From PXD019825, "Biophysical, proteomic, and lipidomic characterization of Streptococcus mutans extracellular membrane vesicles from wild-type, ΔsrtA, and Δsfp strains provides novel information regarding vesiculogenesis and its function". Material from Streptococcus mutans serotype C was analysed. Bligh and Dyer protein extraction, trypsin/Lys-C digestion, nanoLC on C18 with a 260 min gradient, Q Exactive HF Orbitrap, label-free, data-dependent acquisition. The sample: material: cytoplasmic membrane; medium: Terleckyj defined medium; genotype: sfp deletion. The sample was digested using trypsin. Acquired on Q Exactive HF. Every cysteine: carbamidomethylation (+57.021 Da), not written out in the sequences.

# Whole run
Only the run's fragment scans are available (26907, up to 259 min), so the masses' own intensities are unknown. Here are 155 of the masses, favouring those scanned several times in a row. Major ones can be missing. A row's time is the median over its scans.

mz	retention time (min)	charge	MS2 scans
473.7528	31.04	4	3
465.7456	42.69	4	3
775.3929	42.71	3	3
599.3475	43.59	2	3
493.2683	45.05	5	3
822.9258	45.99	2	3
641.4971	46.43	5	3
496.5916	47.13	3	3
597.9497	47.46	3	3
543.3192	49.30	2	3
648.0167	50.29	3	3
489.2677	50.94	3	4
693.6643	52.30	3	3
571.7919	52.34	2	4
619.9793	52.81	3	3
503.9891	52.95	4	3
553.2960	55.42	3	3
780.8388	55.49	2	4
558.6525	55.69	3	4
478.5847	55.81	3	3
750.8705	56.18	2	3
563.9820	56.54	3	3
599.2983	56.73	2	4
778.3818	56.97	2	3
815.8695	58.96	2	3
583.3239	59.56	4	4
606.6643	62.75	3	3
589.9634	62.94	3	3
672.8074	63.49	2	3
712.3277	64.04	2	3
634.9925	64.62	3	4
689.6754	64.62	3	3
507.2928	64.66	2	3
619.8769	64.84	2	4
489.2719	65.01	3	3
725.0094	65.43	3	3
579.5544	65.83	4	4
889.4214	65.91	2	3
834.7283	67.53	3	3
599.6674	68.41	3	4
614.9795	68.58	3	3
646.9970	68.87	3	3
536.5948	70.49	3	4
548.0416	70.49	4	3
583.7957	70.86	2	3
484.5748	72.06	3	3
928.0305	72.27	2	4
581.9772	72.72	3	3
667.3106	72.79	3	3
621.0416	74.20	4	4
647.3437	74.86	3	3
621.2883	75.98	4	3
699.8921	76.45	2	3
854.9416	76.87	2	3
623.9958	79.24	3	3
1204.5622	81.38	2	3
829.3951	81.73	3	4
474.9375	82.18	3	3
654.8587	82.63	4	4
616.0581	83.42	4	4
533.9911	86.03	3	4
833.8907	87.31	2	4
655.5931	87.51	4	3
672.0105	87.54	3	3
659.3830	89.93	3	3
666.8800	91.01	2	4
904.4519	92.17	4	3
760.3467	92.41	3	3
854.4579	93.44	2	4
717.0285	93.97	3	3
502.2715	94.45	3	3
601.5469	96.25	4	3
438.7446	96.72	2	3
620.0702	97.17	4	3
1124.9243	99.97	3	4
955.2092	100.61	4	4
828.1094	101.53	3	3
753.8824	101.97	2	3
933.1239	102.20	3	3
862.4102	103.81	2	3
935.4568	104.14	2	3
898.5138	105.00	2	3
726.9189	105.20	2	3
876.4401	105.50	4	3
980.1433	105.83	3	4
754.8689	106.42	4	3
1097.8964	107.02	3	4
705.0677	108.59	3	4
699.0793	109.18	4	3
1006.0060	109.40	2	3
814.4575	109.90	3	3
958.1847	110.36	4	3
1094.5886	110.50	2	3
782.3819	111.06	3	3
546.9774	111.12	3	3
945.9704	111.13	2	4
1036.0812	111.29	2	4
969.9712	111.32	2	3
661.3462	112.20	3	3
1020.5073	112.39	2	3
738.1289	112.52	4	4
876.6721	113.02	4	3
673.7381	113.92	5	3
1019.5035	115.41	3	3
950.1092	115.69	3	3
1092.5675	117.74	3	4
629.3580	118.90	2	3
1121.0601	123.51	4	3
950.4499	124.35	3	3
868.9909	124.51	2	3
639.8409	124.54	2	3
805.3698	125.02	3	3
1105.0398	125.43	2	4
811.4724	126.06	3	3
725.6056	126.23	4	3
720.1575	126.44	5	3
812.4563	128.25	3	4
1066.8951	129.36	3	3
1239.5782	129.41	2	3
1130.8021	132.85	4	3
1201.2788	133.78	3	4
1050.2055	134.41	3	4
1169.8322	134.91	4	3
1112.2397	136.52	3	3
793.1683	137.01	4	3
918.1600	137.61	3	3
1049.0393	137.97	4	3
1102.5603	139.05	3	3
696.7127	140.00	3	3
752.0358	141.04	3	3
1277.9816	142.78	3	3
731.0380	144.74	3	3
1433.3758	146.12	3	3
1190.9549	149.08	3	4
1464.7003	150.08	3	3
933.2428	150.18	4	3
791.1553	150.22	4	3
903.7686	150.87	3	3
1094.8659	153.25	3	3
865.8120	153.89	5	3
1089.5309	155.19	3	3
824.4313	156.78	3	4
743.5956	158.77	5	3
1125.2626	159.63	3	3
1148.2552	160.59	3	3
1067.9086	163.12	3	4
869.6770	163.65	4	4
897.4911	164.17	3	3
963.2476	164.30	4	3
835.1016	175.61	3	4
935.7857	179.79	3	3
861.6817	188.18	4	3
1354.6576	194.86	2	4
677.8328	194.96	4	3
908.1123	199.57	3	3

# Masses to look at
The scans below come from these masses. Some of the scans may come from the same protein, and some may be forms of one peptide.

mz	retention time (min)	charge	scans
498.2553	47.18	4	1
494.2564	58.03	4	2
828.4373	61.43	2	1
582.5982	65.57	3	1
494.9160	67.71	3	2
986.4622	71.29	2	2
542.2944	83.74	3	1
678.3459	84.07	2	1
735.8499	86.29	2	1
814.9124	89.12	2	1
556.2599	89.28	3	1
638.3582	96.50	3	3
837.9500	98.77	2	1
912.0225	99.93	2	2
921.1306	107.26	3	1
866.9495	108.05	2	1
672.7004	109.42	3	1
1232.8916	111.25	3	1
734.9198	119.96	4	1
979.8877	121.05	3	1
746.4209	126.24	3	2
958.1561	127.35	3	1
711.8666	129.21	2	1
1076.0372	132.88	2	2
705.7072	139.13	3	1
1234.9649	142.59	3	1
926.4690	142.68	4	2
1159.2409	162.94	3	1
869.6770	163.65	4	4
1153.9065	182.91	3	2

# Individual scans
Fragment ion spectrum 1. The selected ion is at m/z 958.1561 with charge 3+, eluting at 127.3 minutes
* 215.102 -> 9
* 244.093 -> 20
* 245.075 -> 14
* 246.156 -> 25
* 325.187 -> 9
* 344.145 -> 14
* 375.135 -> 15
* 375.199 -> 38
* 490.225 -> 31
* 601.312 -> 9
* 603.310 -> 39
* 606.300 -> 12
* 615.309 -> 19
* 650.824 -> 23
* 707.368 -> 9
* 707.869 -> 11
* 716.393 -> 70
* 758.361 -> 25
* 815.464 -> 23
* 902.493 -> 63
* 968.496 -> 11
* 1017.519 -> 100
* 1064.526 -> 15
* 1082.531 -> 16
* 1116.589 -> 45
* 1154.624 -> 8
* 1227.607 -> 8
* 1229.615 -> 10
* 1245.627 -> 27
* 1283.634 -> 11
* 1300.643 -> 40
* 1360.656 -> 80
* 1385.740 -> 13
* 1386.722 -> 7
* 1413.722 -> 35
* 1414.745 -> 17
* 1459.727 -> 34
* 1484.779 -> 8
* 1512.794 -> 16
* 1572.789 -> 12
Assignment: ENMVQRPLNFALVDEVDSVLIDEAR
Probability correct: 99%
Protein: Protein translocase subunit SecA (secA, Q8DSF0)
Peak identities: 246.156 -> y2, 375.199 -> y3, 490.225 -> y4, 603.310 -> y5, 716.393 -> y6, 815.464 -> y7, 902.493 -> y8, 1017.519 -> y9, 1116.589 -> y10, 1245.627 -> y11, 1360.656 -> y12, 1459.727 -> y13, 244.093 -> b2, 375.135 -> b3, 758.361 -> b6, 968.496 -> b8, 1082.531 -> b9, 1229.615 -> b10, 615.309 -> b10²⁺, 1300.643 -> b11, 650.824 -> b11²⁺, 1413.722 -> b12, 707.368 -> b12²⁺, 1512.794 -> b13, 1064.526 -> b9-H2O, 606.300 -> b10-H2O²⁺, 1385.740 -> a12, 215.102 -> internal-VD, 245.075 -> internal-DE, 325.187 -> internal-PLN, 344.145 -> internal-VDE, 707.869 -> b12²⁺ 13C

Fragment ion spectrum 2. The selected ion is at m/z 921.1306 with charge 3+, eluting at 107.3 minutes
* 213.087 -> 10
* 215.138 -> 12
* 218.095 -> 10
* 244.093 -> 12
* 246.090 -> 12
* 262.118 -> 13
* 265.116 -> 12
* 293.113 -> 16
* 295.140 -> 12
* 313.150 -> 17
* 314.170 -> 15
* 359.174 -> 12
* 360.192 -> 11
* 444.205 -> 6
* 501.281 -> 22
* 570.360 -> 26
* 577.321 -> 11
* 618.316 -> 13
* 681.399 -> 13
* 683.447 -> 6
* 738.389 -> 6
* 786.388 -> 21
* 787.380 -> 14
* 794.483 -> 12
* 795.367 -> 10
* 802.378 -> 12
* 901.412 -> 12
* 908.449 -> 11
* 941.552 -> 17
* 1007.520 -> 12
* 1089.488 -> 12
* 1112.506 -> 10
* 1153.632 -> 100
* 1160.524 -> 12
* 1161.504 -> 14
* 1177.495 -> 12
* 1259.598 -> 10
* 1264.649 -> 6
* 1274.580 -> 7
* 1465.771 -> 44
Assignment: LTYEWFNVDQPSQPDFLANHLVK
Probability correct: 90%
Protein: Glycosyltransferase (IGS65_003980, A0AAX1K4J5)
Peak identities: 681.399 -> y6, 794.483 -> y7, 941.552 -> y8, 1153.632 -> y10, 577.321 -> y10²⁺, 1465.771 -> y13, 215.138 -> b2, 360.192 -> b3-H2O, 295.140 -> internal-QPS-H2O, 313.150 -> internal-QPS
Likely also present: NMITGAAQM[Oxidation]DGAILVVASTDGPMPQTR [z=3] - 246.090 -> b2, 359.174 -> b3, 786.388 -> y7, 901.412 -> y8, 1089.488 -> y10, 1160.524 -> y11, 1177.495 -> b12, 1259.598 -> y12

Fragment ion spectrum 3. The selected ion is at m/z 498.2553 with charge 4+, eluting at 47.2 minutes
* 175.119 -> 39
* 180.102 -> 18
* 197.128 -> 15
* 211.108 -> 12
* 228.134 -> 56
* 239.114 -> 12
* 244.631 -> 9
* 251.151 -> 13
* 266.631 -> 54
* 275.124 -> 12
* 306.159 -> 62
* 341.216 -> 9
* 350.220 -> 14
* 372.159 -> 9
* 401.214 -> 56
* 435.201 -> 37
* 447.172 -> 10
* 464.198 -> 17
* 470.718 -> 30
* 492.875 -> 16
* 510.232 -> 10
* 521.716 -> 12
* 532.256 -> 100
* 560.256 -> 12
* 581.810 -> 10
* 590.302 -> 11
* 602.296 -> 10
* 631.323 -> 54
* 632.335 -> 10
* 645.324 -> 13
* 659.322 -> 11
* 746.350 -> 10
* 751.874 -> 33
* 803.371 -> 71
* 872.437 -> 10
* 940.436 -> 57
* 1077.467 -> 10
Assignment: VQIM[Oxidation]GGVVLHHGDVPEMR
Probability correct: 99%
Protein: Protein translocase subunit SecA (secA, Q8DSF0)
Peak identities: 175.119 -> y1, 306.159 -> y2, 435.201 -> y3, 532.256 -> y4, 266.631 -> y4²⁺, 631.323 -> y5, 746.350 -> y6, 803.371 -> y7, 940.436 -> y8, 470.718 -> y8²⁺, 645.324 -> y11²⁺, 751.874 -> y14²⁺, 228.134 -> b2, 341.216 -> b3, 602.296 -> b6, 211.108 -> b2-NH3, 197.128 -> internal-VP, 251.151 -> internal-LH, 275.124 -> internal-HH, 350.220 -> internal-VLH, 447.172 -> internal-HHGD

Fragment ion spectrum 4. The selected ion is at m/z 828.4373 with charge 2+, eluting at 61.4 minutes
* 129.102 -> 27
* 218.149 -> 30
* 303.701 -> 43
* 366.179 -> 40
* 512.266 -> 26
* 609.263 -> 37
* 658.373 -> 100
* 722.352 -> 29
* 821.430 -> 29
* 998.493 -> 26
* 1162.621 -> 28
Assignment: IDHQDLLYPTLEAK
Probability correct: 99%
Protein: Protein translocase subunit SecA (secA, Q8DSF0)
Peak identities: 218.149 -> y2, 658.373 -> y6, 821.430 -> y7, 1162.621 -> y10, 366.179 -> b3, 609.263 -> b5, 722.352 -> b6, 998.493 -> b8, 129.102 -> y1-H2O

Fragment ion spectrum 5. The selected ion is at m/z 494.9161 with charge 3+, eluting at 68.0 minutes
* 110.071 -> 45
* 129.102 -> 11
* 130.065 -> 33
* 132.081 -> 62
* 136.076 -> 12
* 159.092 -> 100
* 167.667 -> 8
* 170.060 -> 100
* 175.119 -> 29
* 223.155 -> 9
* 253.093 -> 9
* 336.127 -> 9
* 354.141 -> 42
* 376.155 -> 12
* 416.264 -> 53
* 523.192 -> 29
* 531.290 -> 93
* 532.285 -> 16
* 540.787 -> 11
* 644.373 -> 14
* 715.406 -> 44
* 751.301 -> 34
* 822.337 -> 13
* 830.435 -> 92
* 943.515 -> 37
Assignment: WTDHIDALDQLR
Probability correct: 99%
Protein: Protein translocase subunit SecA (secA, Q8DSF0)
Peak identities: 175.119 -> y1, 416.264 -> y3, 531.290 -> y4, 644.373 -> y5, 715.406 -> y6, 830.435 -> y7, 943.515 -> y8, 540.787 -> y9²⁺, 532.285 -> y9-NH3²⁺, 253.093 -> internal-DH, 354.141 -> internal-TDH, 110.071 -> H immonium, 159.092 -> W immonium

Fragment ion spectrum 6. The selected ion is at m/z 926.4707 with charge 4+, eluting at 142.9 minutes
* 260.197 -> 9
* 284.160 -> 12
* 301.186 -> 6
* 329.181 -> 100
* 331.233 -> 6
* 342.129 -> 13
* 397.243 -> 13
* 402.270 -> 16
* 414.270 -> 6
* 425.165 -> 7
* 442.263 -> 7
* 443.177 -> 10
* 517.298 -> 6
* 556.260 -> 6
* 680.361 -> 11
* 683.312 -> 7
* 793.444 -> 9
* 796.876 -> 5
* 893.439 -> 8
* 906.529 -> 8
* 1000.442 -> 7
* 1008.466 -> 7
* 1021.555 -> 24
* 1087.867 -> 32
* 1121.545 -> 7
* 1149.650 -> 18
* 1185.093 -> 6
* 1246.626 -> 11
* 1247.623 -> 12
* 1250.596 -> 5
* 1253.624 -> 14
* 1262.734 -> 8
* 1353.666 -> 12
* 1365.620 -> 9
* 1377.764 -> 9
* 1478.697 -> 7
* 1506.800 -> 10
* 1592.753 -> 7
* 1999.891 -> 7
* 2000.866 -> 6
Assignment: TNLLPEDTISLHDIEDLNYEDIKDLLYDAALK
Probability correct: 99%
Protein: Protein translocase subunit SecA (secA, Q8DSF0)
Peak identities: 260.197 -> y2, 331.233 -> y3, 402.270 -> y4, 517.298 -> y5, 680.361 -> y6, 793.444 -> y7, 906.529 -> y8, 1021.555 -> y9, 1149.650 -> y10, 1262.734 -> y11, 1377.764 -> y12, 1506.800 -> y13, 1185.093 -> y20²⁺, 1253.624 -> y21²⁺, 1353.666 -> y23²⁺, 1087.867 -> y28³⁺, 329.181 -> b3, 442.263 -> b4, 301.186 -> a3, 414.270 -> a4, 342.129 -> internal-PED, 443.177 -> internal-PEDT, 556.260 -> internal-PEDTI

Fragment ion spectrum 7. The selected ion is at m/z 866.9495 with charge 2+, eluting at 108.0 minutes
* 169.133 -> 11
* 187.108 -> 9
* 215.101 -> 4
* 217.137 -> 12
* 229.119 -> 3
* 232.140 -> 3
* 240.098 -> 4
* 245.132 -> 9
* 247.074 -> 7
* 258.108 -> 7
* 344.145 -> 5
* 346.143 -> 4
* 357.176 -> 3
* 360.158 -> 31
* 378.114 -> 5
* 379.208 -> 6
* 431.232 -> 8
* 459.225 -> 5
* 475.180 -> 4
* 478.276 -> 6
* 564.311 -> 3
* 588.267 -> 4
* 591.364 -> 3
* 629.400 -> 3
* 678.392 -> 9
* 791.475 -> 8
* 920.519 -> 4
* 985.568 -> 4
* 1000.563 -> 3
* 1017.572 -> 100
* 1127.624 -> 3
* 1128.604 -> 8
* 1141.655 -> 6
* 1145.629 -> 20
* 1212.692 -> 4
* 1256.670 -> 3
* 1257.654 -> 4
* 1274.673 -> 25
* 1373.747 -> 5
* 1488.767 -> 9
Assignment: LMDVEQPELSIVFGR
Probability correct: 99%
Protein: DEAD-box ATP-dependent RNA helicase CshA (cshA, A0AAX1K0W5)
Peak identities: 232.140 -> y2, 379.208 -> y3, 478.276 -> y4, 591.364 -> y5, 678.392 -> y6, 791.475 -> y7, 920.519 -> y8, 1017.572 -> y9, 1145.629 -> y10, 1274.673 -> y11, 1373.747 -> y12, 1488.767 -> y13, 245.132 -> b2, 360.158 -> b3, 459.225 -> b4, 588.267 -> b5, 1127.624 -> y10-H2O, 1128.604 -> y10-NH3, 564.311 -> y10-H2O²⁺, 1256.670 -> y11-H2O, 1257.654 -> y11-NH3, 217.137 -> a2, 431.232 -> a4, 187.108 -> internal-DV-CO, 215.101 -> internal-DV, 229.119 -> internal-VE, 240.098 -> internal-EQ-H2O, 247.074 -> internal-MD, 258.108 -> internal-EQ, 344.145 -> internal-DVE, 346.143 -> internal-MDV, 357.176 -> internal-VEQ
Likely also present: MMDAAAGVEQVAANIIK [z=2] - 378.114 -> b3, 629.400 -> y6, 985.568 -> y9, 1141.655 -> y11, 1212.692 -> y12

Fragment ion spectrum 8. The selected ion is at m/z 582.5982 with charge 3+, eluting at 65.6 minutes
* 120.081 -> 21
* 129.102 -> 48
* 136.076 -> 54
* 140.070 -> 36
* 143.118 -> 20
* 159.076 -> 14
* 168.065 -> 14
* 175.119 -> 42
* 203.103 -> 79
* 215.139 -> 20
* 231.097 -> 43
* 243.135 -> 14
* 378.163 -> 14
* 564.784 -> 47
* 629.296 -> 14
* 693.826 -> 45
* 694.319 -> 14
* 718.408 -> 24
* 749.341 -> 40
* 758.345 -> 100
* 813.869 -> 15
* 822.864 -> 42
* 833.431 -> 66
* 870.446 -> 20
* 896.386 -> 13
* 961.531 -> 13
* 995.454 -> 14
Assignment: TEEEEFREIYNMR
Probability correct: 99%
Protein: Protein translocase subunit SecA (secA, Q8DSF0)
Peak identities: 175.119 -> y1, 564.784 -> y8²⁺, 693.826 -> y10²⁺, 758.345 -> y11²⁺, 822.864 -> y12²⁺, 231.097 -> b2, 749.341 -> y11-H2O²⁺, 813.869 -> y12-H2O²⁺, 203.103 -> a2, 215.139 -> internal-EI-CO, 243.135 -> internal-EI, 120.081 -> F immonium, 136.076 -> Y immonium

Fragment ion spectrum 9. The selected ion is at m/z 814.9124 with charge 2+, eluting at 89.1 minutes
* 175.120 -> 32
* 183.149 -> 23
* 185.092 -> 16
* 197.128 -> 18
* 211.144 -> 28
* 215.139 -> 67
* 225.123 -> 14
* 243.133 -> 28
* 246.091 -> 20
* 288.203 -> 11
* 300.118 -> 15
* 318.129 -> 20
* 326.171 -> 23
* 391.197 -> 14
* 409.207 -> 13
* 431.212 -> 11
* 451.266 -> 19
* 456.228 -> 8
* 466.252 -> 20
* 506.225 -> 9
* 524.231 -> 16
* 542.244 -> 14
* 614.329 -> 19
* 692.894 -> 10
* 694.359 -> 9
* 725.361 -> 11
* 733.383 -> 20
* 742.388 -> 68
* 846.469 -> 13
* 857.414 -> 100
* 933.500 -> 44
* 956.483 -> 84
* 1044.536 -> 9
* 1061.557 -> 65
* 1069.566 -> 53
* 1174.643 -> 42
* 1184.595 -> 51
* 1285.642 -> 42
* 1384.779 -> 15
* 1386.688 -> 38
Assignment: ELTTDLVDQYYIR
Probability correct: 99%
Protein: DEAD-box ATP-dependent RNA helicase CshA (cshA, A0AAX1K0W5)
Peak identities: 175.120 -> y1, 288.203 -> y2, 451.266 -> y3, 614.329 -> y4, 742.388 -> y5, 857.414 -> y6, 956.483 -> y7, 1069.566 -> y8, 1184.595 -> y9, 1285.642 -> y10, 1386.688 -> y11, 243.133 -> b2, 725.361 -> y5-NH3, 225.123 -> b2-H2O, 326.171 -> b3-H2O, 542.244 -> b5-H2O, 215.139 -> a2, 300.118 -> internal-TTD-H2O, 318.129 -> internal-TTD, 431.212 -> internal-LTTD, 506.225 -> internal-VDQY
Likely also present: MNPLIQSLTESQLR [z=2] - 246.091 -> b2, 456.228 -> b4, 733.383 -> y6, 846.469 -> y7, 933.500 -> y8, 1061.557 -> y9, 1174.643 -> y10, 1384.779 -> y12

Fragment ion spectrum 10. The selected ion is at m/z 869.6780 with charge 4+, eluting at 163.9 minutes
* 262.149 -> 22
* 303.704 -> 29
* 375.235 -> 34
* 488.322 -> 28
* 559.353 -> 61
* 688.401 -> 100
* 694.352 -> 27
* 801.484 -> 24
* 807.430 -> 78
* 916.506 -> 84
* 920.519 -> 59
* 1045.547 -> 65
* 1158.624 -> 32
Assignment: LNHVETLILDEADEM[Oxidation]LNM[Oxidation]GFLEDIEAIISR
Probability correct: 90%
Protein: DEAD-box ATP-dependent RNA helicase CshA (cshA, A0AAX1K0W5)
Peak identities: 262.149 -> y2, 375.235 -> y3, 488.322 -> y4, 559.353 -> y5, 688.401 -> y6, 801.484 -> y7, 916.506 -> y8, 1045.547 -> y9, 1158.624 -> y10, 694.352 -> b6, 807.430 -> b7, 920.519 -> b8

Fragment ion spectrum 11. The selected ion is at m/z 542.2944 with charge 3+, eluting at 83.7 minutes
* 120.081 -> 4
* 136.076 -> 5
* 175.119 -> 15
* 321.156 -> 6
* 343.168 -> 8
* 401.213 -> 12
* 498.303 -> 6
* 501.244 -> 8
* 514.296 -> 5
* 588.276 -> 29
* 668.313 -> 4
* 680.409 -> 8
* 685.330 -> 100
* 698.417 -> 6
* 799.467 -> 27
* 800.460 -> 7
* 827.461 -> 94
Assignment: IRIDLSEIPSYYR
Probability correct: 99%
Protein: Glycosyltransferase (IGS65_003980, A0AAX1K4J5)
Peak identities: 175.119 -> y1, 501.244 -> y3, 588.276 -> y4, 685.330 -> y5, 343.168 -> y5²⁺, 498.303 -> b4, 698.417 -> b6, 827.461 -> b7, 321.156 -> y2-NH3, 680.409 -> b6-H2O, 799.467 -> a7, 136.076 -> Y immonium

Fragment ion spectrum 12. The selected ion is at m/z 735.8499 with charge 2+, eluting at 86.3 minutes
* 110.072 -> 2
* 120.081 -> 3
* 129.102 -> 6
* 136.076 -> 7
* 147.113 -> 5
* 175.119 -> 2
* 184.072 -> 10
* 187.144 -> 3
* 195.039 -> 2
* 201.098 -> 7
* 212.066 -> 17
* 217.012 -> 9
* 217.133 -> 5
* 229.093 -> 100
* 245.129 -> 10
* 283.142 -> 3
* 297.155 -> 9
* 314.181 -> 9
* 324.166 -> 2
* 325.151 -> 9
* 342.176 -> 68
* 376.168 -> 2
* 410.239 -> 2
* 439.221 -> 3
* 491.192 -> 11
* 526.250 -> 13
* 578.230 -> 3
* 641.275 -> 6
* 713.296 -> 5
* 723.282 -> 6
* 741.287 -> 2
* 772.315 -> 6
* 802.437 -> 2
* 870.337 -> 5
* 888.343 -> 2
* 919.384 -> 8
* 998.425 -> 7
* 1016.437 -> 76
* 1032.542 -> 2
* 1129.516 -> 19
Assignment: NNIIPFMDSYEK
Probability correct: 99%
Protein: Glycosyltransferase (IGS65_003980, A0AAX1K4J5)
Peak identities: 147.113 -> y1, 439.221 -> y3, 526.250 -> y4, 641.275 -> y5, 772.315 -> y6, 919.384 -> y7, 1016.437 -> y8, 1129.516 -> y9, 229.093 -> b2, 342.176 -> b3, 129.102 -> y1-H2O, 998.425 -> y8-H2O, 212.066 -> b2-NH3, 324.166 -> b3-H2O, 325.151 -> b3-NH3, 201.098 -> a2, 314.181 -> a3, 217.133 -> internal-PF-CO, 245.129 -> internal-PF, 376.168 -> internal-PFM, 491.192 -> internal-PFMD, 578.230 -> internal-PFMDS, 741.287 -> internal-PFMDSY, 120.081 -> F immonium, 136.076 -> Y immonium

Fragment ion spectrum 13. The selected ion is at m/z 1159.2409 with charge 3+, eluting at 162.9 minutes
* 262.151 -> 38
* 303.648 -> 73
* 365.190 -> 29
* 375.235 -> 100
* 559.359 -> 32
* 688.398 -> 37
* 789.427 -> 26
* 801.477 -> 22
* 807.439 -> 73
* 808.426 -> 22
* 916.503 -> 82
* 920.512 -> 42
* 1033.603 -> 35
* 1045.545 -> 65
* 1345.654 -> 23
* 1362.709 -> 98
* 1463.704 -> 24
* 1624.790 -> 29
The same neutral mass as scan 10, in a different charge state. The peaks in common include that scan's b8, y2, y3, y5, y6, y7, y8 and y9.
Assignment: LNHVETLILDEADEM[Oxidation]LNM[Oxidation]GFLEDIEAIISR
Probability correct: 90%
Protein: DEAD-box ATP-dependent RNA helicase CshA (cshA, A0AAX1K0W5)
Peak identities: 262.151 -> y2, 375.235 -> y3, 559.359 -> y5, 688.398 -> y6, 801.477 -> y7, 916.503 -> y8, 1045.545 -> y9, 1362.709 -> y12, 1624.790 -> y28²⁺, 365.190 -> b3, 807.439 -> b7, 920.512 -> b8, 1033.603 -> b9, 789.427 -> b7-H2O

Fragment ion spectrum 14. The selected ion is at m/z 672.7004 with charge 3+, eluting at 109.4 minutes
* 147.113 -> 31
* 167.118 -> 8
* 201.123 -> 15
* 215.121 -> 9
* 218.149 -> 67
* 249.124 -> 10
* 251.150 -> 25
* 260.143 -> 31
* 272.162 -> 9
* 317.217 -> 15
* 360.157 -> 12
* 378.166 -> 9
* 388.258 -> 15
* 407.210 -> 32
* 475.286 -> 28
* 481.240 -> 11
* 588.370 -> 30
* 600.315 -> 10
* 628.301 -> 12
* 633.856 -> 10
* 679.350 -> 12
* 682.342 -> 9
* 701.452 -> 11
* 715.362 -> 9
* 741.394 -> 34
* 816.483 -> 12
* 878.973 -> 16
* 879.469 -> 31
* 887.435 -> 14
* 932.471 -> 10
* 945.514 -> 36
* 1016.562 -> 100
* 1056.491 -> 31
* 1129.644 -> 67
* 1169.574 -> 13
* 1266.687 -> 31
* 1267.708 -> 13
Assignment: MKFTELHLAEDILSAVAK
Probability correct: 99%
Protein: DEAD-box ATP-dependent RNA helicase CshA (cshA, A0AAX1K0W5)
Peak identities: 147.113 -> y1, 218.149 -> y2, 317.217 -> y3, 388.258 -> y4, 475.286 -> y5, 588.370 -> y6, 701.452 -> y7, 816.483 -> y8, 945.514 -> y9, 1016.562 -> y10, 1129.644 -> y11, 1266.687 -> y12, 633.856 -> y12²⁺, 878.973 -> y16²⁺, 260.143 -> b2, 407.210 -> b3, 887.435 -> b7, 201.123 -> y2-NH3, 249.124 -> internal-FT, 251.150 -> internal-LH, 272.162 -> internal-LSA, 360.157 -> internal-FTE-H2O, 378.166 -> internal-FTE, 481.240 -> internal-TELH, 879.469 -> y16²⁺ 13C

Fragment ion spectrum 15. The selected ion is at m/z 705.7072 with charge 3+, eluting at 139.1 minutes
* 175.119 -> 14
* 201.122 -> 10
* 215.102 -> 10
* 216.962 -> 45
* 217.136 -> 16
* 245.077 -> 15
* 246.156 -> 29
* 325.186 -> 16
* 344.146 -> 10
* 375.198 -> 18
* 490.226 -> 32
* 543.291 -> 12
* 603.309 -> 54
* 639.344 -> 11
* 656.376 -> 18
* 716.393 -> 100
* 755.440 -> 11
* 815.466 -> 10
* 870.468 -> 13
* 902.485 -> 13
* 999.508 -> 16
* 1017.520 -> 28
Compared with scan 1, this peptide measures about 757.35 Da lighter. Recurring here: scan 1's y2, y3, y4, y5, y6, y7, y8 and y9. Moved by the same mass: that scan's b9 to 325.186 (b3 here), b11 to 543.291 (b5 here), b12 to 656.376 (b6 here), b13 to 755.440 (b7 here).
Assignment: PLNFALVDEVDSVLIDEAR
Probability correct: 99%
Protein: Protein translocase subunit SecA (secA, Q8DSF0)
Peak identities: 175.119 -> y1, 246.156 -> y2, 375.198 -> y3, 490.226 -> y4, 603.309 -> y5, 716.393 -> y6, 815.466 -> y7, 902.485 -> y8, 1017.520 -> y9, 325.186 -> b3, 543.291 -> b5, 656.376 -> b6, 755.440 -> b7, 870.468 -> b8, 999.508 -> b9, 639.344 -> b6-NH3, 215.102 -> internal-VD, 245.077 -> internal-DE, 344.146 -> internal-VDE

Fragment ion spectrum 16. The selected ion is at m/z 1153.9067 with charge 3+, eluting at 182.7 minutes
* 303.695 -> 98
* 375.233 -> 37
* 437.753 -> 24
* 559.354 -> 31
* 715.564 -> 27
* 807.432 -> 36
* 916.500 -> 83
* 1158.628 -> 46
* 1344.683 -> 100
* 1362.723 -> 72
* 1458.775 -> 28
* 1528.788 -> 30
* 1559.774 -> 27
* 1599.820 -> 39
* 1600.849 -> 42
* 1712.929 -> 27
Assignment: LNHVETLILDEADEMLNM[Oxidation]GFLEDIEAIISR
Probability correct: 35%
Runners-up: LNHVETLILDEADEM[Oxidation]LNMGFLEDIEAIISR, 25%
These differ only in where the modification sits.
Protein: DEAD-box ATP-dependent RNA helicase CshA (cshA, A0AAX1K0W5), if the peptide is right
Peak identities for the first candidate: 375.233 -> y3, 559.354 -> y5, 916.500 -> y8, 1158.628 -> y10, 1362.723 -> y12, 807.432 -> b7

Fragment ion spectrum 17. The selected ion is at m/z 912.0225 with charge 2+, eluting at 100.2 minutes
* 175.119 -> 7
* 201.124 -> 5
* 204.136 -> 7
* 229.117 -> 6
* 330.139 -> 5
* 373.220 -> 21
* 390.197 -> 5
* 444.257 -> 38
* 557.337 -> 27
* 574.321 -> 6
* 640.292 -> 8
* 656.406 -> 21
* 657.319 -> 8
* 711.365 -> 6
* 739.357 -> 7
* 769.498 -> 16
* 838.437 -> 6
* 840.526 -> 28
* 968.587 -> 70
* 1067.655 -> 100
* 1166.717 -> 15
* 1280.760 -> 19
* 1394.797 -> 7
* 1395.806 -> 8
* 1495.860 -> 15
Assignment: IDVTNNVVQALVIAPTR
Probability correct: 99%
Protein: DEAD-box ATP-dependent RNA helicase CshA (cshA, A0AAX1K0W5)
Peak identities: 175.119 -> y1, 373.220 -> y3, 444.257 -> y4, 557.337 -> y5, 656.406 -> y6, 769.498 -> y7, 840.526 -> y8, 968.587 -> y9, 1067.655 -> y10, 1166.717 -> y11, 1280.760 -> y12, 1394.797 -> y13, 1495.860 -> y14, 229.117 -> b2, 657.319 -> b6, 640.292 -> b6-NH3, 739.357 -> b7-NH3, 838.437 -> b8-NH3, 201.124 -> a2, 330.139 -> internal-TNN, 1395.806 -> y13 13C

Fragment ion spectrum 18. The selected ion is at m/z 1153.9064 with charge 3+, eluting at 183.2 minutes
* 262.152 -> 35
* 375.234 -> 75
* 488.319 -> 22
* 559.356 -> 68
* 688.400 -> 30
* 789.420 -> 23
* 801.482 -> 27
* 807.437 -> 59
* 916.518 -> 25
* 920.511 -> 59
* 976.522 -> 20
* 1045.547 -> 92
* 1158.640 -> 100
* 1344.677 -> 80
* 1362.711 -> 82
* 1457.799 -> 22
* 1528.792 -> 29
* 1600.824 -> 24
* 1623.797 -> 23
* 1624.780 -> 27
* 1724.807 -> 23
Compared with scan 10, the neutral mass is about 15.99 Da lighter. Recurring here: scan 10's y3, y4, y5, y6, y7, y8, y9 and y10.
Assignment: LNHVETLILDEADEMLNM[Oxidation]GFLEDIEAIISR
Probability correct: 80%
Runners-up: LNHVETLILDEADEM[Oxidation]LNMGFLEDIEAIISR, 10%
These differ only in where the modification sits.
Protein: DEAD-box ATP-dependent RNA helicase CshA (cshA, A0AAX1K0W5)
Peak identities for the first candidate: 262.152 -> y2, 375.234 -> y3, 488.319 -> y4, 559.356 -> y5, 688.400 -> y6, 801.482 -> y7, 916.518 -> y8, 1045.547 -> y9, 1158.640 -> y10, 1362.711 -> y12, 1623.797 -> y14, 807.437 -> b7, 920.511 -> b8, 789.420 -> b7-H2O

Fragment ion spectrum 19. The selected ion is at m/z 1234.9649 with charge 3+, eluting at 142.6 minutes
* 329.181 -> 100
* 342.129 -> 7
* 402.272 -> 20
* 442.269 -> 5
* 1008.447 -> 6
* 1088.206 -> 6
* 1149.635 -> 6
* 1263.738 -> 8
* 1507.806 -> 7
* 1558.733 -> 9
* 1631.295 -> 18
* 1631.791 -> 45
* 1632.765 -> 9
Same neutral mass as scan 6, in a different charge state and at about the same time. Recurring here: that scan's b3, b4, y4 and y10.
Assignment: TNLLPEDTISLHDIEDLNYEDIKDLLYDAALK
Probability correct: 60%
Protein: Protein translocase subunit SecA (secA, Q8DSF0), if the peptide is right
Peak identities: 402.272 -> y4, 1149.635 -> y10, 1631.295 -> y28²⁺, 329.181 -> b3, 442.269 -> b4, 342.129 -> internal-PED, 1631.791 -> y28²⁺ 13C

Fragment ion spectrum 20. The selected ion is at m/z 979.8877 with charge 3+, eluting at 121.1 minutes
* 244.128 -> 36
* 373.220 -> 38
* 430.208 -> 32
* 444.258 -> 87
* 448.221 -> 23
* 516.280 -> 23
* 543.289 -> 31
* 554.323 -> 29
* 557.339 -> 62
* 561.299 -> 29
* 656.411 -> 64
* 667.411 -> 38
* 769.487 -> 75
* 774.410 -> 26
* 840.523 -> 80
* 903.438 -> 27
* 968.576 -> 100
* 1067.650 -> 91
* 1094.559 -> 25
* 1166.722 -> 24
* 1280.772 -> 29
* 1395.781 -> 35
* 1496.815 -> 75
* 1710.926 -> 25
Relative to scan 17, this peptide measures about 1114.61 Da heavier. The peaks in common include scan 17's y5, y6, y7, y8, y9, y10, y11 and y12.
Assignment: TAAFGLPTLNKIDVTN[Deamidated]NVVQALVIAPTR
Probability correct: 85%
Runners-up: TAAFGLPTLNKIDVTNN[Deamidated]VVQALVIAPTR, 10%
These differ only in where the modification sits.
Protein: DEAD-box ATP-dependent RNA helicase CshA (cshA, A0AAX1K0W5)
Peak identities for the first candidate: 373.220 -> y3, 444.258 -> y4, 557.339 -> y5, 656.411 -> y6, 769.487 -> y7, 840.523 -> y8, 968.576 -> y9, 1067.650 -> y10, 1166.722 -> y11, 1280.772 -> y12, 1395.781 -> y13, 1496.815 -> y14, 1710.926 -> y16, 244.128 -> b3, 448.221 -> b5, 561.299 -> b6, 430.208 -> b5-H2O, 543.289 -> b6-H2O, 554.323 -> internal-PTLNK, 667.411 -> internal-PTLNKI

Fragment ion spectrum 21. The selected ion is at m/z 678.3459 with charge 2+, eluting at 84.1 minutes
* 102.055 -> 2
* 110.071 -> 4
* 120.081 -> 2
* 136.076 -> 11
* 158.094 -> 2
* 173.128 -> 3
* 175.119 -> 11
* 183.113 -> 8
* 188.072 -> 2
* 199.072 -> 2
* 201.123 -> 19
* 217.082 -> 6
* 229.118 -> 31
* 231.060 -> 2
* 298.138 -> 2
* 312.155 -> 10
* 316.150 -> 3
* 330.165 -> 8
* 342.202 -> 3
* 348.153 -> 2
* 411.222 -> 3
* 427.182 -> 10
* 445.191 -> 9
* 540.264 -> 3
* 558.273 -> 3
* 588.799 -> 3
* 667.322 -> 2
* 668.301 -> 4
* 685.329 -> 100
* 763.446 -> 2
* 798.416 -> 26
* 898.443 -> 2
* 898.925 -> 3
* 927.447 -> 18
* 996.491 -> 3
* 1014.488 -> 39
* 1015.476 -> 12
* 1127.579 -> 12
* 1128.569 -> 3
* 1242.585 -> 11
Relative to scan 11, this peptide measures about 269.18 Da lighter. Recurring here: scan 11's y1 and y5. Shifted by that mass: that scan's b4 to 229.118 (b2 here), b7 to 558.273 (b5 here).
Assignment: IDLSEIPSYYR
Probability correct: 99%
Protein: Glycosyltransferase (IGS65_003980, A0AAX1K4J5)
Peak identities: 175.119 -> y1, 685.329 -> y5, 798.416 -> y6, 927.447 -> y7, 1014.488 -> y8, 1127.579 -> y9, 1242.585 -> y10, 229.118 -> b2, 342.202 -> b3, 558.273 -> b5, 158.094 -> y1-NH3, 667.322 -> y5-H2O, 668.301 -> y5-NH3, 996.491 -> y8-H2O, 411.222 -> b4-H2O, 540.264 -> b5-H2O, 201.123 -> a2, 199.072 -> internal-SE-H2O, 217.082 -> internal-SE, 298.138 -> internal-DLS-H2O, 312.155 -> internal-LSE-H2O, 316.150 -> internal-DLS, 330.165 -> internal-LSE, 348.153 -> internal-PSY, 445.191 -> internal-DLSE, 102.055 -> E immonium, 136.076 -> Y immonium

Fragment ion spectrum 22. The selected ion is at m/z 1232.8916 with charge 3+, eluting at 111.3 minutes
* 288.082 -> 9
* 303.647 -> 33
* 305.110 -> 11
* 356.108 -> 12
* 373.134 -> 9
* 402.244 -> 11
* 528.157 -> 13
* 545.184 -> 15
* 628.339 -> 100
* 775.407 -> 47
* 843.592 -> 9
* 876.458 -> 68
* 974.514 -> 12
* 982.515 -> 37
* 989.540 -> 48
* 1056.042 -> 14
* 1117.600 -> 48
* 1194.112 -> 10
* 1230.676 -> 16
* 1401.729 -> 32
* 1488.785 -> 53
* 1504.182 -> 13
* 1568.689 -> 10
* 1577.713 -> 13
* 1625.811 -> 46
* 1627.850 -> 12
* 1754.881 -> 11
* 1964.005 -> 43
Assignment: GDDQEFSEENCFQFPLQHSGNIQLTFPENIR
Probability correct: 90%
Protein: Glycosyltransferase (IGS65_003980, A0AAX1K4J5)
Peak identities: 402.244 -> y3, 628.339 -> y5, 775.407 -> y6, 876.458 -> y7, 989.540 -> y8, 1117.600 -> y9, 1230.676 -> y10, 1401.729 -> y12, 1488.785 -> y13, 1625.811 -> y14, 1964.005 -> y17, 982.515 -> y17²⁺, 1056.042 -> y18²⁺, 288.082 -> b3, 545.184 -> b5, 528.157 -> b5-NH3, 373.134 -> internal-DQE

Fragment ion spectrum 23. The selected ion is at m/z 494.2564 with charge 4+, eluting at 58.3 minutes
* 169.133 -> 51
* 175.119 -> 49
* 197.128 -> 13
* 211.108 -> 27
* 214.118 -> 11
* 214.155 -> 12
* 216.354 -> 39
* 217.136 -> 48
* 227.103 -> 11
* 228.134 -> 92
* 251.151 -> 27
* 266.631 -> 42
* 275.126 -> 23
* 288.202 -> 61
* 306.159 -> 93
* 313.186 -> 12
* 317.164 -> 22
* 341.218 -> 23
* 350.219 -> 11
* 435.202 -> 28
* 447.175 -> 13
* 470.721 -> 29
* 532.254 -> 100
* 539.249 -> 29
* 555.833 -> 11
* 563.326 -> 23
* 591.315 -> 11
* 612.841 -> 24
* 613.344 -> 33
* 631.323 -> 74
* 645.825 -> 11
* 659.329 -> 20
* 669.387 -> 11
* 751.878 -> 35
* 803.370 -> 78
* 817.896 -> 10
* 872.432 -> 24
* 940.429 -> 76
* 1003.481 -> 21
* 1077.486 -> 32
Relative to scan 3, this peptide measures about 16.00 Da lighter. Recurring here: scan 3's y3, y4, y4²⁺, y5, y7, y8, y8²⁺ and y14²⁺.
Assignment: VQIMGGVVLHHGDVPEMR
Probability correct: 99%
Protein: Protein translocase subunit SecA (secA, Q8DSF0)
Peak identities: 175.119 -> y1, 306.159 -> y2, 435.202 -> y3, 532.254 -> y4, 266.631 -> y4²⁺, 631.323 -> y5, 803.370 -> y7, 940.429 -> y8, 470.721 -> y8²⁺, 1077.486 -> y9, 539.249 -> y9²⁺, 751.878 -> y14²⁺, 228.134 -> b2, 341.218 -> b3, 211.108 -> b2-NH3, 169.133 -> internal-VP-CO, 197.128 -> internal-VP, 214.118 -> internal-GGV, 227.103 -> internal-PE, 251.151 -> internal-LH, 275.126 -> internal-HH, 313.186 -> internal-GGVV, 350.219 -> internal-VLH, 447.175 -> internal-HHGD

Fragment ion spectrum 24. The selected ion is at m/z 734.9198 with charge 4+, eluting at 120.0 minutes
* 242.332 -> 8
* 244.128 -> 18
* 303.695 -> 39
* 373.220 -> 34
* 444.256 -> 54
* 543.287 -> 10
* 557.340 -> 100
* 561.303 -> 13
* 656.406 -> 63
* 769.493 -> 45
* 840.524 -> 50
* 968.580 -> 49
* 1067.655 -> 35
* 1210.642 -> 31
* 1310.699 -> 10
Against scan 20, the neutral mass is about 0.99 Da lighter. Shared peaks include that scan's y3, y4, y5, y6, y7, y8, y9 and y10.
Assignment: TAAFGLPTLNKIDVTNNVVQALVIAPTR
Probability correct: 90%
Protein: DEAD-box ATP-dependent RNA helicase CshA (cshA, A0AAX1K0W5)
Peak identities: 373.220 -> y3, 444.256 -> y4, 557.340 -> y5, 656.406 -> y6, 769.493 -> y7, 840.524 -> y8, 968.580 -> y9, 1067.655 -> y10, 244.128 -> b3, 561.303 -> b6, 543.287 -> b6-H2O

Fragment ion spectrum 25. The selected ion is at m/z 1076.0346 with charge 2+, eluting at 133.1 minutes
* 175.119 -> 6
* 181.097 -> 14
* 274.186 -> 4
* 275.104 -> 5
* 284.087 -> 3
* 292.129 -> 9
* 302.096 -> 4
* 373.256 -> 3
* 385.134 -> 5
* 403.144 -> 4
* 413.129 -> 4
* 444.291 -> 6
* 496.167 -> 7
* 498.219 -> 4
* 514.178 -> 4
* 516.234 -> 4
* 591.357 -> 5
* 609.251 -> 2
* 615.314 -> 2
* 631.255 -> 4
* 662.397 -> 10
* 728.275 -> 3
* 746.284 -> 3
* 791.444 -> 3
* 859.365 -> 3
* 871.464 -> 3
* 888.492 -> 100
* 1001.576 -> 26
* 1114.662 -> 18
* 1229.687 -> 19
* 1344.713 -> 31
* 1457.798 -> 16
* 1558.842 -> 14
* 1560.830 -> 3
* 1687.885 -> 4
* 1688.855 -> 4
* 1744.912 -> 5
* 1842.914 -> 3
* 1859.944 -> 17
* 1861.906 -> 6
Assignment: YQN[Deamidated]GETLDDLLPEAFAVVR
Probability correct: 99%
Protein: Protein translocase subunit SecA (secA, Q8DSF0)
Peak identities: 175.119 -> y1, 274.186 -> y2, 373.256 -> y3, 444.291 -> y4, 591.357 -> y5, 662.397 -> y6, 791.444 -> y7, 888.492 -> y8, 1001.576 -> y9, 1114.662 -> y10, 1229.687 -> y11, 1344.713 -> y12, 1457.798 -> y13, 1558.842 -> y14, 1687.885 -> y15, 1744.912 -> y16, 1859.944 -> y17, 292.129 -> b2, 871.464 -> y8-NH3, 1842.914 -> y17-NH3, 275.104 -> b2-NH3, 284.087 -> internal-N[Deamidated]GE-H2O, 302.096 -> internal-N[Deamidated]GE, 403.144 -> internal-N[Deamidated]GET, 615.314 -> internal-PEAFAV

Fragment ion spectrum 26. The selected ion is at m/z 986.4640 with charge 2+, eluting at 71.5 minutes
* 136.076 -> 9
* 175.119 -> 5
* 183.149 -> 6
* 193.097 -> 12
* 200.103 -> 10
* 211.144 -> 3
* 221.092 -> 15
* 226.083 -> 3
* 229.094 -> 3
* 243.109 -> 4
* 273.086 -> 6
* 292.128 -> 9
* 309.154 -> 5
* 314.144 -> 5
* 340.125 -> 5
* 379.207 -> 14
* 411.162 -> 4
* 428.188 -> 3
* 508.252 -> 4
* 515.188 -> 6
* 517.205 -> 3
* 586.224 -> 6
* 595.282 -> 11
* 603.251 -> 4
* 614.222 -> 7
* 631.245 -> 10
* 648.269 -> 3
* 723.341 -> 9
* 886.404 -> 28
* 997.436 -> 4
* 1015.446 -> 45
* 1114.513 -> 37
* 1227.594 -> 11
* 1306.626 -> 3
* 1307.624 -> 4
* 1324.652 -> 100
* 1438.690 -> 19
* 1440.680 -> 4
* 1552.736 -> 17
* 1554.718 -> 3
Assignment: GYAQNNPIVEYQSEGFR
Probability correct: 99%
Protein: Protein translocase subunit SecA (secA, Q8DSF0)
Peak identities: 175.119 -> y1, 379.207 -> y3, 508.252 -> y4, 595.282 -> y5, 723.341 -> y6, 886.404 -> y7, 1015.446 -> y8, 1114.513 -> y9, 1227.594 -> y10, 1324.652 -> y11, 1438.690 -> y12, 1552.736 -> y13, 221.092 -> b2, 292.128 -> b3, 648.269 -> b6, 997.436 -> y8-H2O, 1307.624 -> y11-NH3, 517.205 -> b5-NH3, 631.245 -> b6-NH3, 193.097 -> a2, 183.149 -> internal-PI-CO, 200.103 -> internal-AQ, 211.144 -> internal-PI, 229.094 -> internal-NN, 243.109 -> internal-QN, 314.144 -> internal-AQN, 428.188 -> internal-AQNN, 136.076 -> Y immonium

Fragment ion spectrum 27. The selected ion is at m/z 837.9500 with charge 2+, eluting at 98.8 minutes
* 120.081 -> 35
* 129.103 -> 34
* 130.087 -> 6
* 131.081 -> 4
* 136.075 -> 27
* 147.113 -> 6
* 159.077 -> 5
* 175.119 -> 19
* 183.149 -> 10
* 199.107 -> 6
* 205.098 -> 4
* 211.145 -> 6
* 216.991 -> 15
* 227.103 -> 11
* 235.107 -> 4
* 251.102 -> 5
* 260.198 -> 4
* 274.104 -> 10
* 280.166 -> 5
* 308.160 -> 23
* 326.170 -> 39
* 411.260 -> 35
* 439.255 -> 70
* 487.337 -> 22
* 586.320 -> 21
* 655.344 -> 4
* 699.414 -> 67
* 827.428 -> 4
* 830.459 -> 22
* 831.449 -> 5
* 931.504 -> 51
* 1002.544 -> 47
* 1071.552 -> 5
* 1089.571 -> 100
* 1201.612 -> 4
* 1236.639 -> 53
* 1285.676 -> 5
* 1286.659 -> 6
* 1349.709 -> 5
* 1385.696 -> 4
Assignment: [Gln->pyro-Glu]-QTLLFSATMPDAIKR
Probability correct: 99%
Protein: DEAD-box ATP-dependent RNA helicase CshA (cshA, A0AAX1K0W5)
Peak identities: 175.119 -> y1, 487.337 -> y4, 699.414 -> y6, 830.459 -> y7, 931.504 -> y8, 1002.544 -> y9, 1089.571 -> y10, 1236.639 -> y11, 1349.709 -> y12, 326.170 -> b3, 439.255 -> b4, 586.320 -> b5, 1071.552 -> y10-H2O, 308.160 -> b3-H2O, 655.344 -> b6-H2O, 827.428 -> b8-H2O, 411.260 -> a4, 131.081 -> internal-SA-CO, 159.077 -> internal-SA, 235.107 -> internal-FS, 120.081 -> F immonium

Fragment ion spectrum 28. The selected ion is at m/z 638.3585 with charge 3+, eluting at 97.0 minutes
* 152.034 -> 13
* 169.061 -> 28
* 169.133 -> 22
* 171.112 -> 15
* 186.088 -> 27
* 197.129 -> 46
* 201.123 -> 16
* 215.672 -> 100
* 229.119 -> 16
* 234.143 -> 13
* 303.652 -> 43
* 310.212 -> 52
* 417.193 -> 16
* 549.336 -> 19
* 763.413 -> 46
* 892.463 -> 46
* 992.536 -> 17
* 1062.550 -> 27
Assignment: GQPVLVGTVAVETSDLISK
Probability correct: 90%
Protein: Protein translocase subunit SecA (secA, Q8DSF0)
Peak identities: 234.143 -> y2, 763.413 -> y7, 892.463 -> y8, 1062.550 -> y10, 186.088 -> b2, 169.061 -> b2-NH3, 310.212 -> internal-PVL, 417.193 -> internal-VETS

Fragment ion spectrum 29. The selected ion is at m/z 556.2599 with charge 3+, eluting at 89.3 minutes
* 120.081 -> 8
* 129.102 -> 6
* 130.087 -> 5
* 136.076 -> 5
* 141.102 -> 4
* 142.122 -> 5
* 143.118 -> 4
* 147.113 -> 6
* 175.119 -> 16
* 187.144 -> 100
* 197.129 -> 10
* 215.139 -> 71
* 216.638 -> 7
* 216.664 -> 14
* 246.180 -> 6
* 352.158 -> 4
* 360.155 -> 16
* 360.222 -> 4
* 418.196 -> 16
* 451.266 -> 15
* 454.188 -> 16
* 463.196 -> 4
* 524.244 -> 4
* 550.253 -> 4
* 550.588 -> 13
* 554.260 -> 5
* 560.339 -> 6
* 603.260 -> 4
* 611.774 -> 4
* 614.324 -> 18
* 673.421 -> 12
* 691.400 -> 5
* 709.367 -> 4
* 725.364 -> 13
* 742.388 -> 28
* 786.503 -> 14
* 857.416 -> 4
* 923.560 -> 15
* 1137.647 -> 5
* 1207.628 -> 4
Compared with scan 9, this peptide measures about 37.95 Da heavier. Shared peaks include scan 9's y1, y3, y4 and y5.
Assignment: ELTTDLVDQYYIR and a calcium ion in place of two protons (+37.947 Da), position not fixed by the fragments
Probability correct: 90%
Protein: DEAD-box ATP-dependent RNA helicase CshA (cshA, A0AAX1K0W5)
Peak identities: 175.119 -> y1, 451.266 -> y3, 614.324 -> y4, 742.388 -> y5, 554.260 -> y8²⁺, 611.774 -> y9²⁺, 725.364 -> y5-NH3, 603.260 -> y9-NH3²⁺, 215.139 -> a2, 550.253 -> precursor-H2O³⁺, 550.588 -> precursor-NH3³⁺, 136.076 -> Y immonium

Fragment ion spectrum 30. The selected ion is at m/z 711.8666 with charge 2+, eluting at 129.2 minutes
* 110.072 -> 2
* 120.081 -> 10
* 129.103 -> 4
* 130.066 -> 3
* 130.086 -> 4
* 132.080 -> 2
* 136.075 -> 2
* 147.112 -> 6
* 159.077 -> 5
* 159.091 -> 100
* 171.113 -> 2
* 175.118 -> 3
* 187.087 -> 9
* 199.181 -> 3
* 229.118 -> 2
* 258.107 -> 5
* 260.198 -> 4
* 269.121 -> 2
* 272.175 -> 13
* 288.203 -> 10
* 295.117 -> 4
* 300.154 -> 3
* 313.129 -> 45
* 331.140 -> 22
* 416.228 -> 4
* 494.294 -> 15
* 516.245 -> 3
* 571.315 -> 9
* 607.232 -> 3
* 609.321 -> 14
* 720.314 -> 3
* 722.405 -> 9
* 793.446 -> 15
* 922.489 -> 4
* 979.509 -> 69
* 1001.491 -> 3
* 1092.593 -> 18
Assignment: GSWIGEAIDSFLK
Probability correct: 99%
Protein: Glycosyltransferase (IGS65_003980, A0AAX1K4J5)
Peak identities: 147.112 -> y1, 260.198 -> y2, 494.294 -> y4, 609.321 -> y5, 722.405 -> y6, 793.446 -> y7, 922.489 -> y8, 979.509 -> y9, 1092.593 -> y10, 331.140 -> b3, 129.103 -> y1-H2O, 130.086 -> y1-NH3, 313.129 -> b3-H2O, 171.113 -> internal-IG, 229.118 -> internal-ID, 258.107 -> internal-GEA, 300.154 -> internal-IGE, 120.081 -> F immonium, 159.091 -> W immonium

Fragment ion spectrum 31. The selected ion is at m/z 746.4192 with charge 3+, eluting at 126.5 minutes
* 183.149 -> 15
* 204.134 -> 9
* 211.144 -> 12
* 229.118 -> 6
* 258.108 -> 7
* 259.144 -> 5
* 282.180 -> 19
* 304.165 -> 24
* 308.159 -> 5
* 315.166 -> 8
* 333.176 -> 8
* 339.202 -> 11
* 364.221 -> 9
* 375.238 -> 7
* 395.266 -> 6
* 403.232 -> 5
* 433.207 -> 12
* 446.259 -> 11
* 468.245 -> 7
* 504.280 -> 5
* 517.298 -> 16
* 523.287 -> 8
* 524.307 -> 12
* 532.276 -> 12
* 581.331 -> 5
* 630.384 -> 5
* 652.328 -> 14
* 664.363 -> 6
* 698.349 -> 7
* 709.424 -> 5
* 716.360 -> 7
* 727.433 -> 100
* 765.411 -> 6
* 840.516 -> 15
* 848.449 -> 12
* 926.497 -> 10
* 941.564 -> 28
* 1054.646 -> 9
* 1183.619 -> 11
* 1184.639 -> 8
Assignment: VGFVEPSPIQELTIPLALEGK
Probability correct: 99%
Protein: DEAD-box ATP-dependent RNA helicase CshA (cshA, A0AAX1K0W5)
Peak identities: 204.134 -> y2, 333.176 -> y3, 446.259 -> y4, 517.298 -> y5, 630.384 -> y6, 727.433 -> y7, 364.221 -> y7²⁺, 840.516 -> y8, 941.564 -> y9, 1054.646 -> y10, 304.165 -> b3, 403.232 -> b4, 532.276 -> b5, 716.360 -> b7, 926.497 -> b9, 315.166 -> y3-H2O, 709.424 -> y7-H2O, 698.349 -> b7-H2O, 375.238 -> a4, 504.280 -> a5, 183.149 -> internal-PI-CO, 211.144 -> internal-PI, 229.118 -> internal-VE, 258.108 -> internal-QE, 282.180 -> internal-PLA, 339.202 -> internal-PIQ, 395.266 -> internal-IPLA, 433.207 -> internal-GFVE, 468.245 -> internal-PIQE, 523.287 -> internal-PSPIQ, 524.307 -> internal-PLALE, 581.331 -> internal-PIQEL, 652.328 -> internal-PSPIQE

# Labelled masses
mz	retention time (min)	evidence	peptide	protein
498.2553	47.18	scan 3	VQIM[Oxidation]GGVVLHHGDVPEMR	secA
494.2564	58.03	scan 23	VQIMGGVVLHHGDVPEMR	secA
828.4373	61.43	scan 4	IDHQDLLYPTLEAK	secA
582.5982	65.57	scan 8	TEEEEFREIYNMR	secA
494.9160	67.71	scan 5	WTDHIDALDQLR	secA
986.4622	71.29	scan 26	GYAQNNPIVEYQSEGFR	secA
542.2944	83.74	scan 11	IRIDLSEIPSYYR	Glycosyltransferase (A0AAX1K4J5)
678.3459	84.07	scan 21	IDLSEIPSYYR	Glycosyltransferase (A0AAX1K4J5)
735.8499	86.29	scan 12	NNIIPFMDSYEK	Glycosyltransferase (A0AAX1K4J5)
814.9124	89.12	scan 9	ELTTDLVDQYYIR	cshA
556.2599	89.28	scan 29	ELTTDLVDQYYIR, carrying a calcium ion in place of two protons (+37.947 Da) at an undetermined site	cshA
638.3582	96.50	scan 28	GQPVLVGTVAVETSDLISK	secA
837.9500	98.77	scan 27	[Gln->pyro-Glu]-QTLLFSATMPDAIKR	cshA
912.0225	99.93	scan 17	IDVTNNVVQALVIAPTR	cshA
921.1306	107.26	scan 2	LTYEWFNVDQPSQPDFLANHLVK	Glycosyltransferase (A0AAX1K4J5)
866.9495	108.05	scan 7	LMDVEQPELSIVFGR	cshA
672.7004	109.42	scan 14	MKFTELHLAEDILSAVAK	cshA
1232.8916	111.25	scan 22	GDDQEFSEENCFQFPLQHSGNIQLTFPENIR	Glycosyltransferase (A0AAX1K4J5)
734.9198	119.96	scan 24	TAAFGLPTLNKIDVTNNVVQALVIAPTR	cshA
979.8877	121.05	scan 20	TAAFGLPTLNKIDVTN[Deamidated]NVVQALVIAPTR (site uncertain)	cshA
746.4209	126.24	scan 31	VGFVEPSPIQELTIPLALEGK	cshA
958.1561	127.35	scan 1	ENMVQRPLNFALVDEVDSVLIDEAR	secA
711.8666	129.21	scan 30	GSWIGEAIDSFLK	Glycosyltransferase (A0AAX1K4J5)
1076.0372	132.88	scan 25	YQN[Deamidated]GETLDDLLPEAFAVVR	secA
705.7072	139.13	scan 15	PLNFALVDEVDSVLIDEAR	secA
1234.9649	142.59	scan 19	TNLLPEDTISLHDIEDLNYEDIKDLLYDAALK (uncertain)	secA, if the peptide is right
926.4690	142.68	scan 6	TNLLPEDTISLHDIEDLNYEDIKDLLYDAALK	secA
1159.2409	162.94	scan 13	LNHVETLILDEADEM[Oxidation]LNM[Oxidation]GFLEDIEAIISR	cshA
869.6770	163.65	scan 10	LNHVETLILDEADEM[Oxidation]LNM[Oxidation]GFLEDIEAIISR	cshA
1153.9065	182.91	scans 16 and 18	LNHVETLILDEADEMLNM[Oxidation]GFLEDIEAIISR (site uncertain)	cshA

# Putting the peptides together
- Scans 1, 3, 4, 5, 6, 8, 15, 23, 25, 26 and 28: 10 peptides of Protein translocase subunit SecA (secA, Q8DSF0). These scans cover residues 52-70, 84-101, 194-218, 377-389, 402-415, 430-448, 663-694, 725-736 and 743-759 of its 839 residues. Scan 19 may belong here too.
- Scans 2, 11, 12, 21, 22 and 30: 6 peptides of Glycosyltransferase (IGS65_003980, A0AAX1K4J5). These scans cover residues 14-26, 140-151, 286-316, 318-330 and 380-402 of its 465 residues.
- Scans 7, 9, 10, 13, 14, 17, 18, 20, 24, 27, 29 and 31: 8 peptides of DEAD-box ATP-dependent RNA helicase CshA (cshA, A0AAX1K0W5). These scans cover residues 1-39, 52-79, 141-170, 176-190, 208-220 and 233-247 of its 517 residues. Scan 16 may belong here too.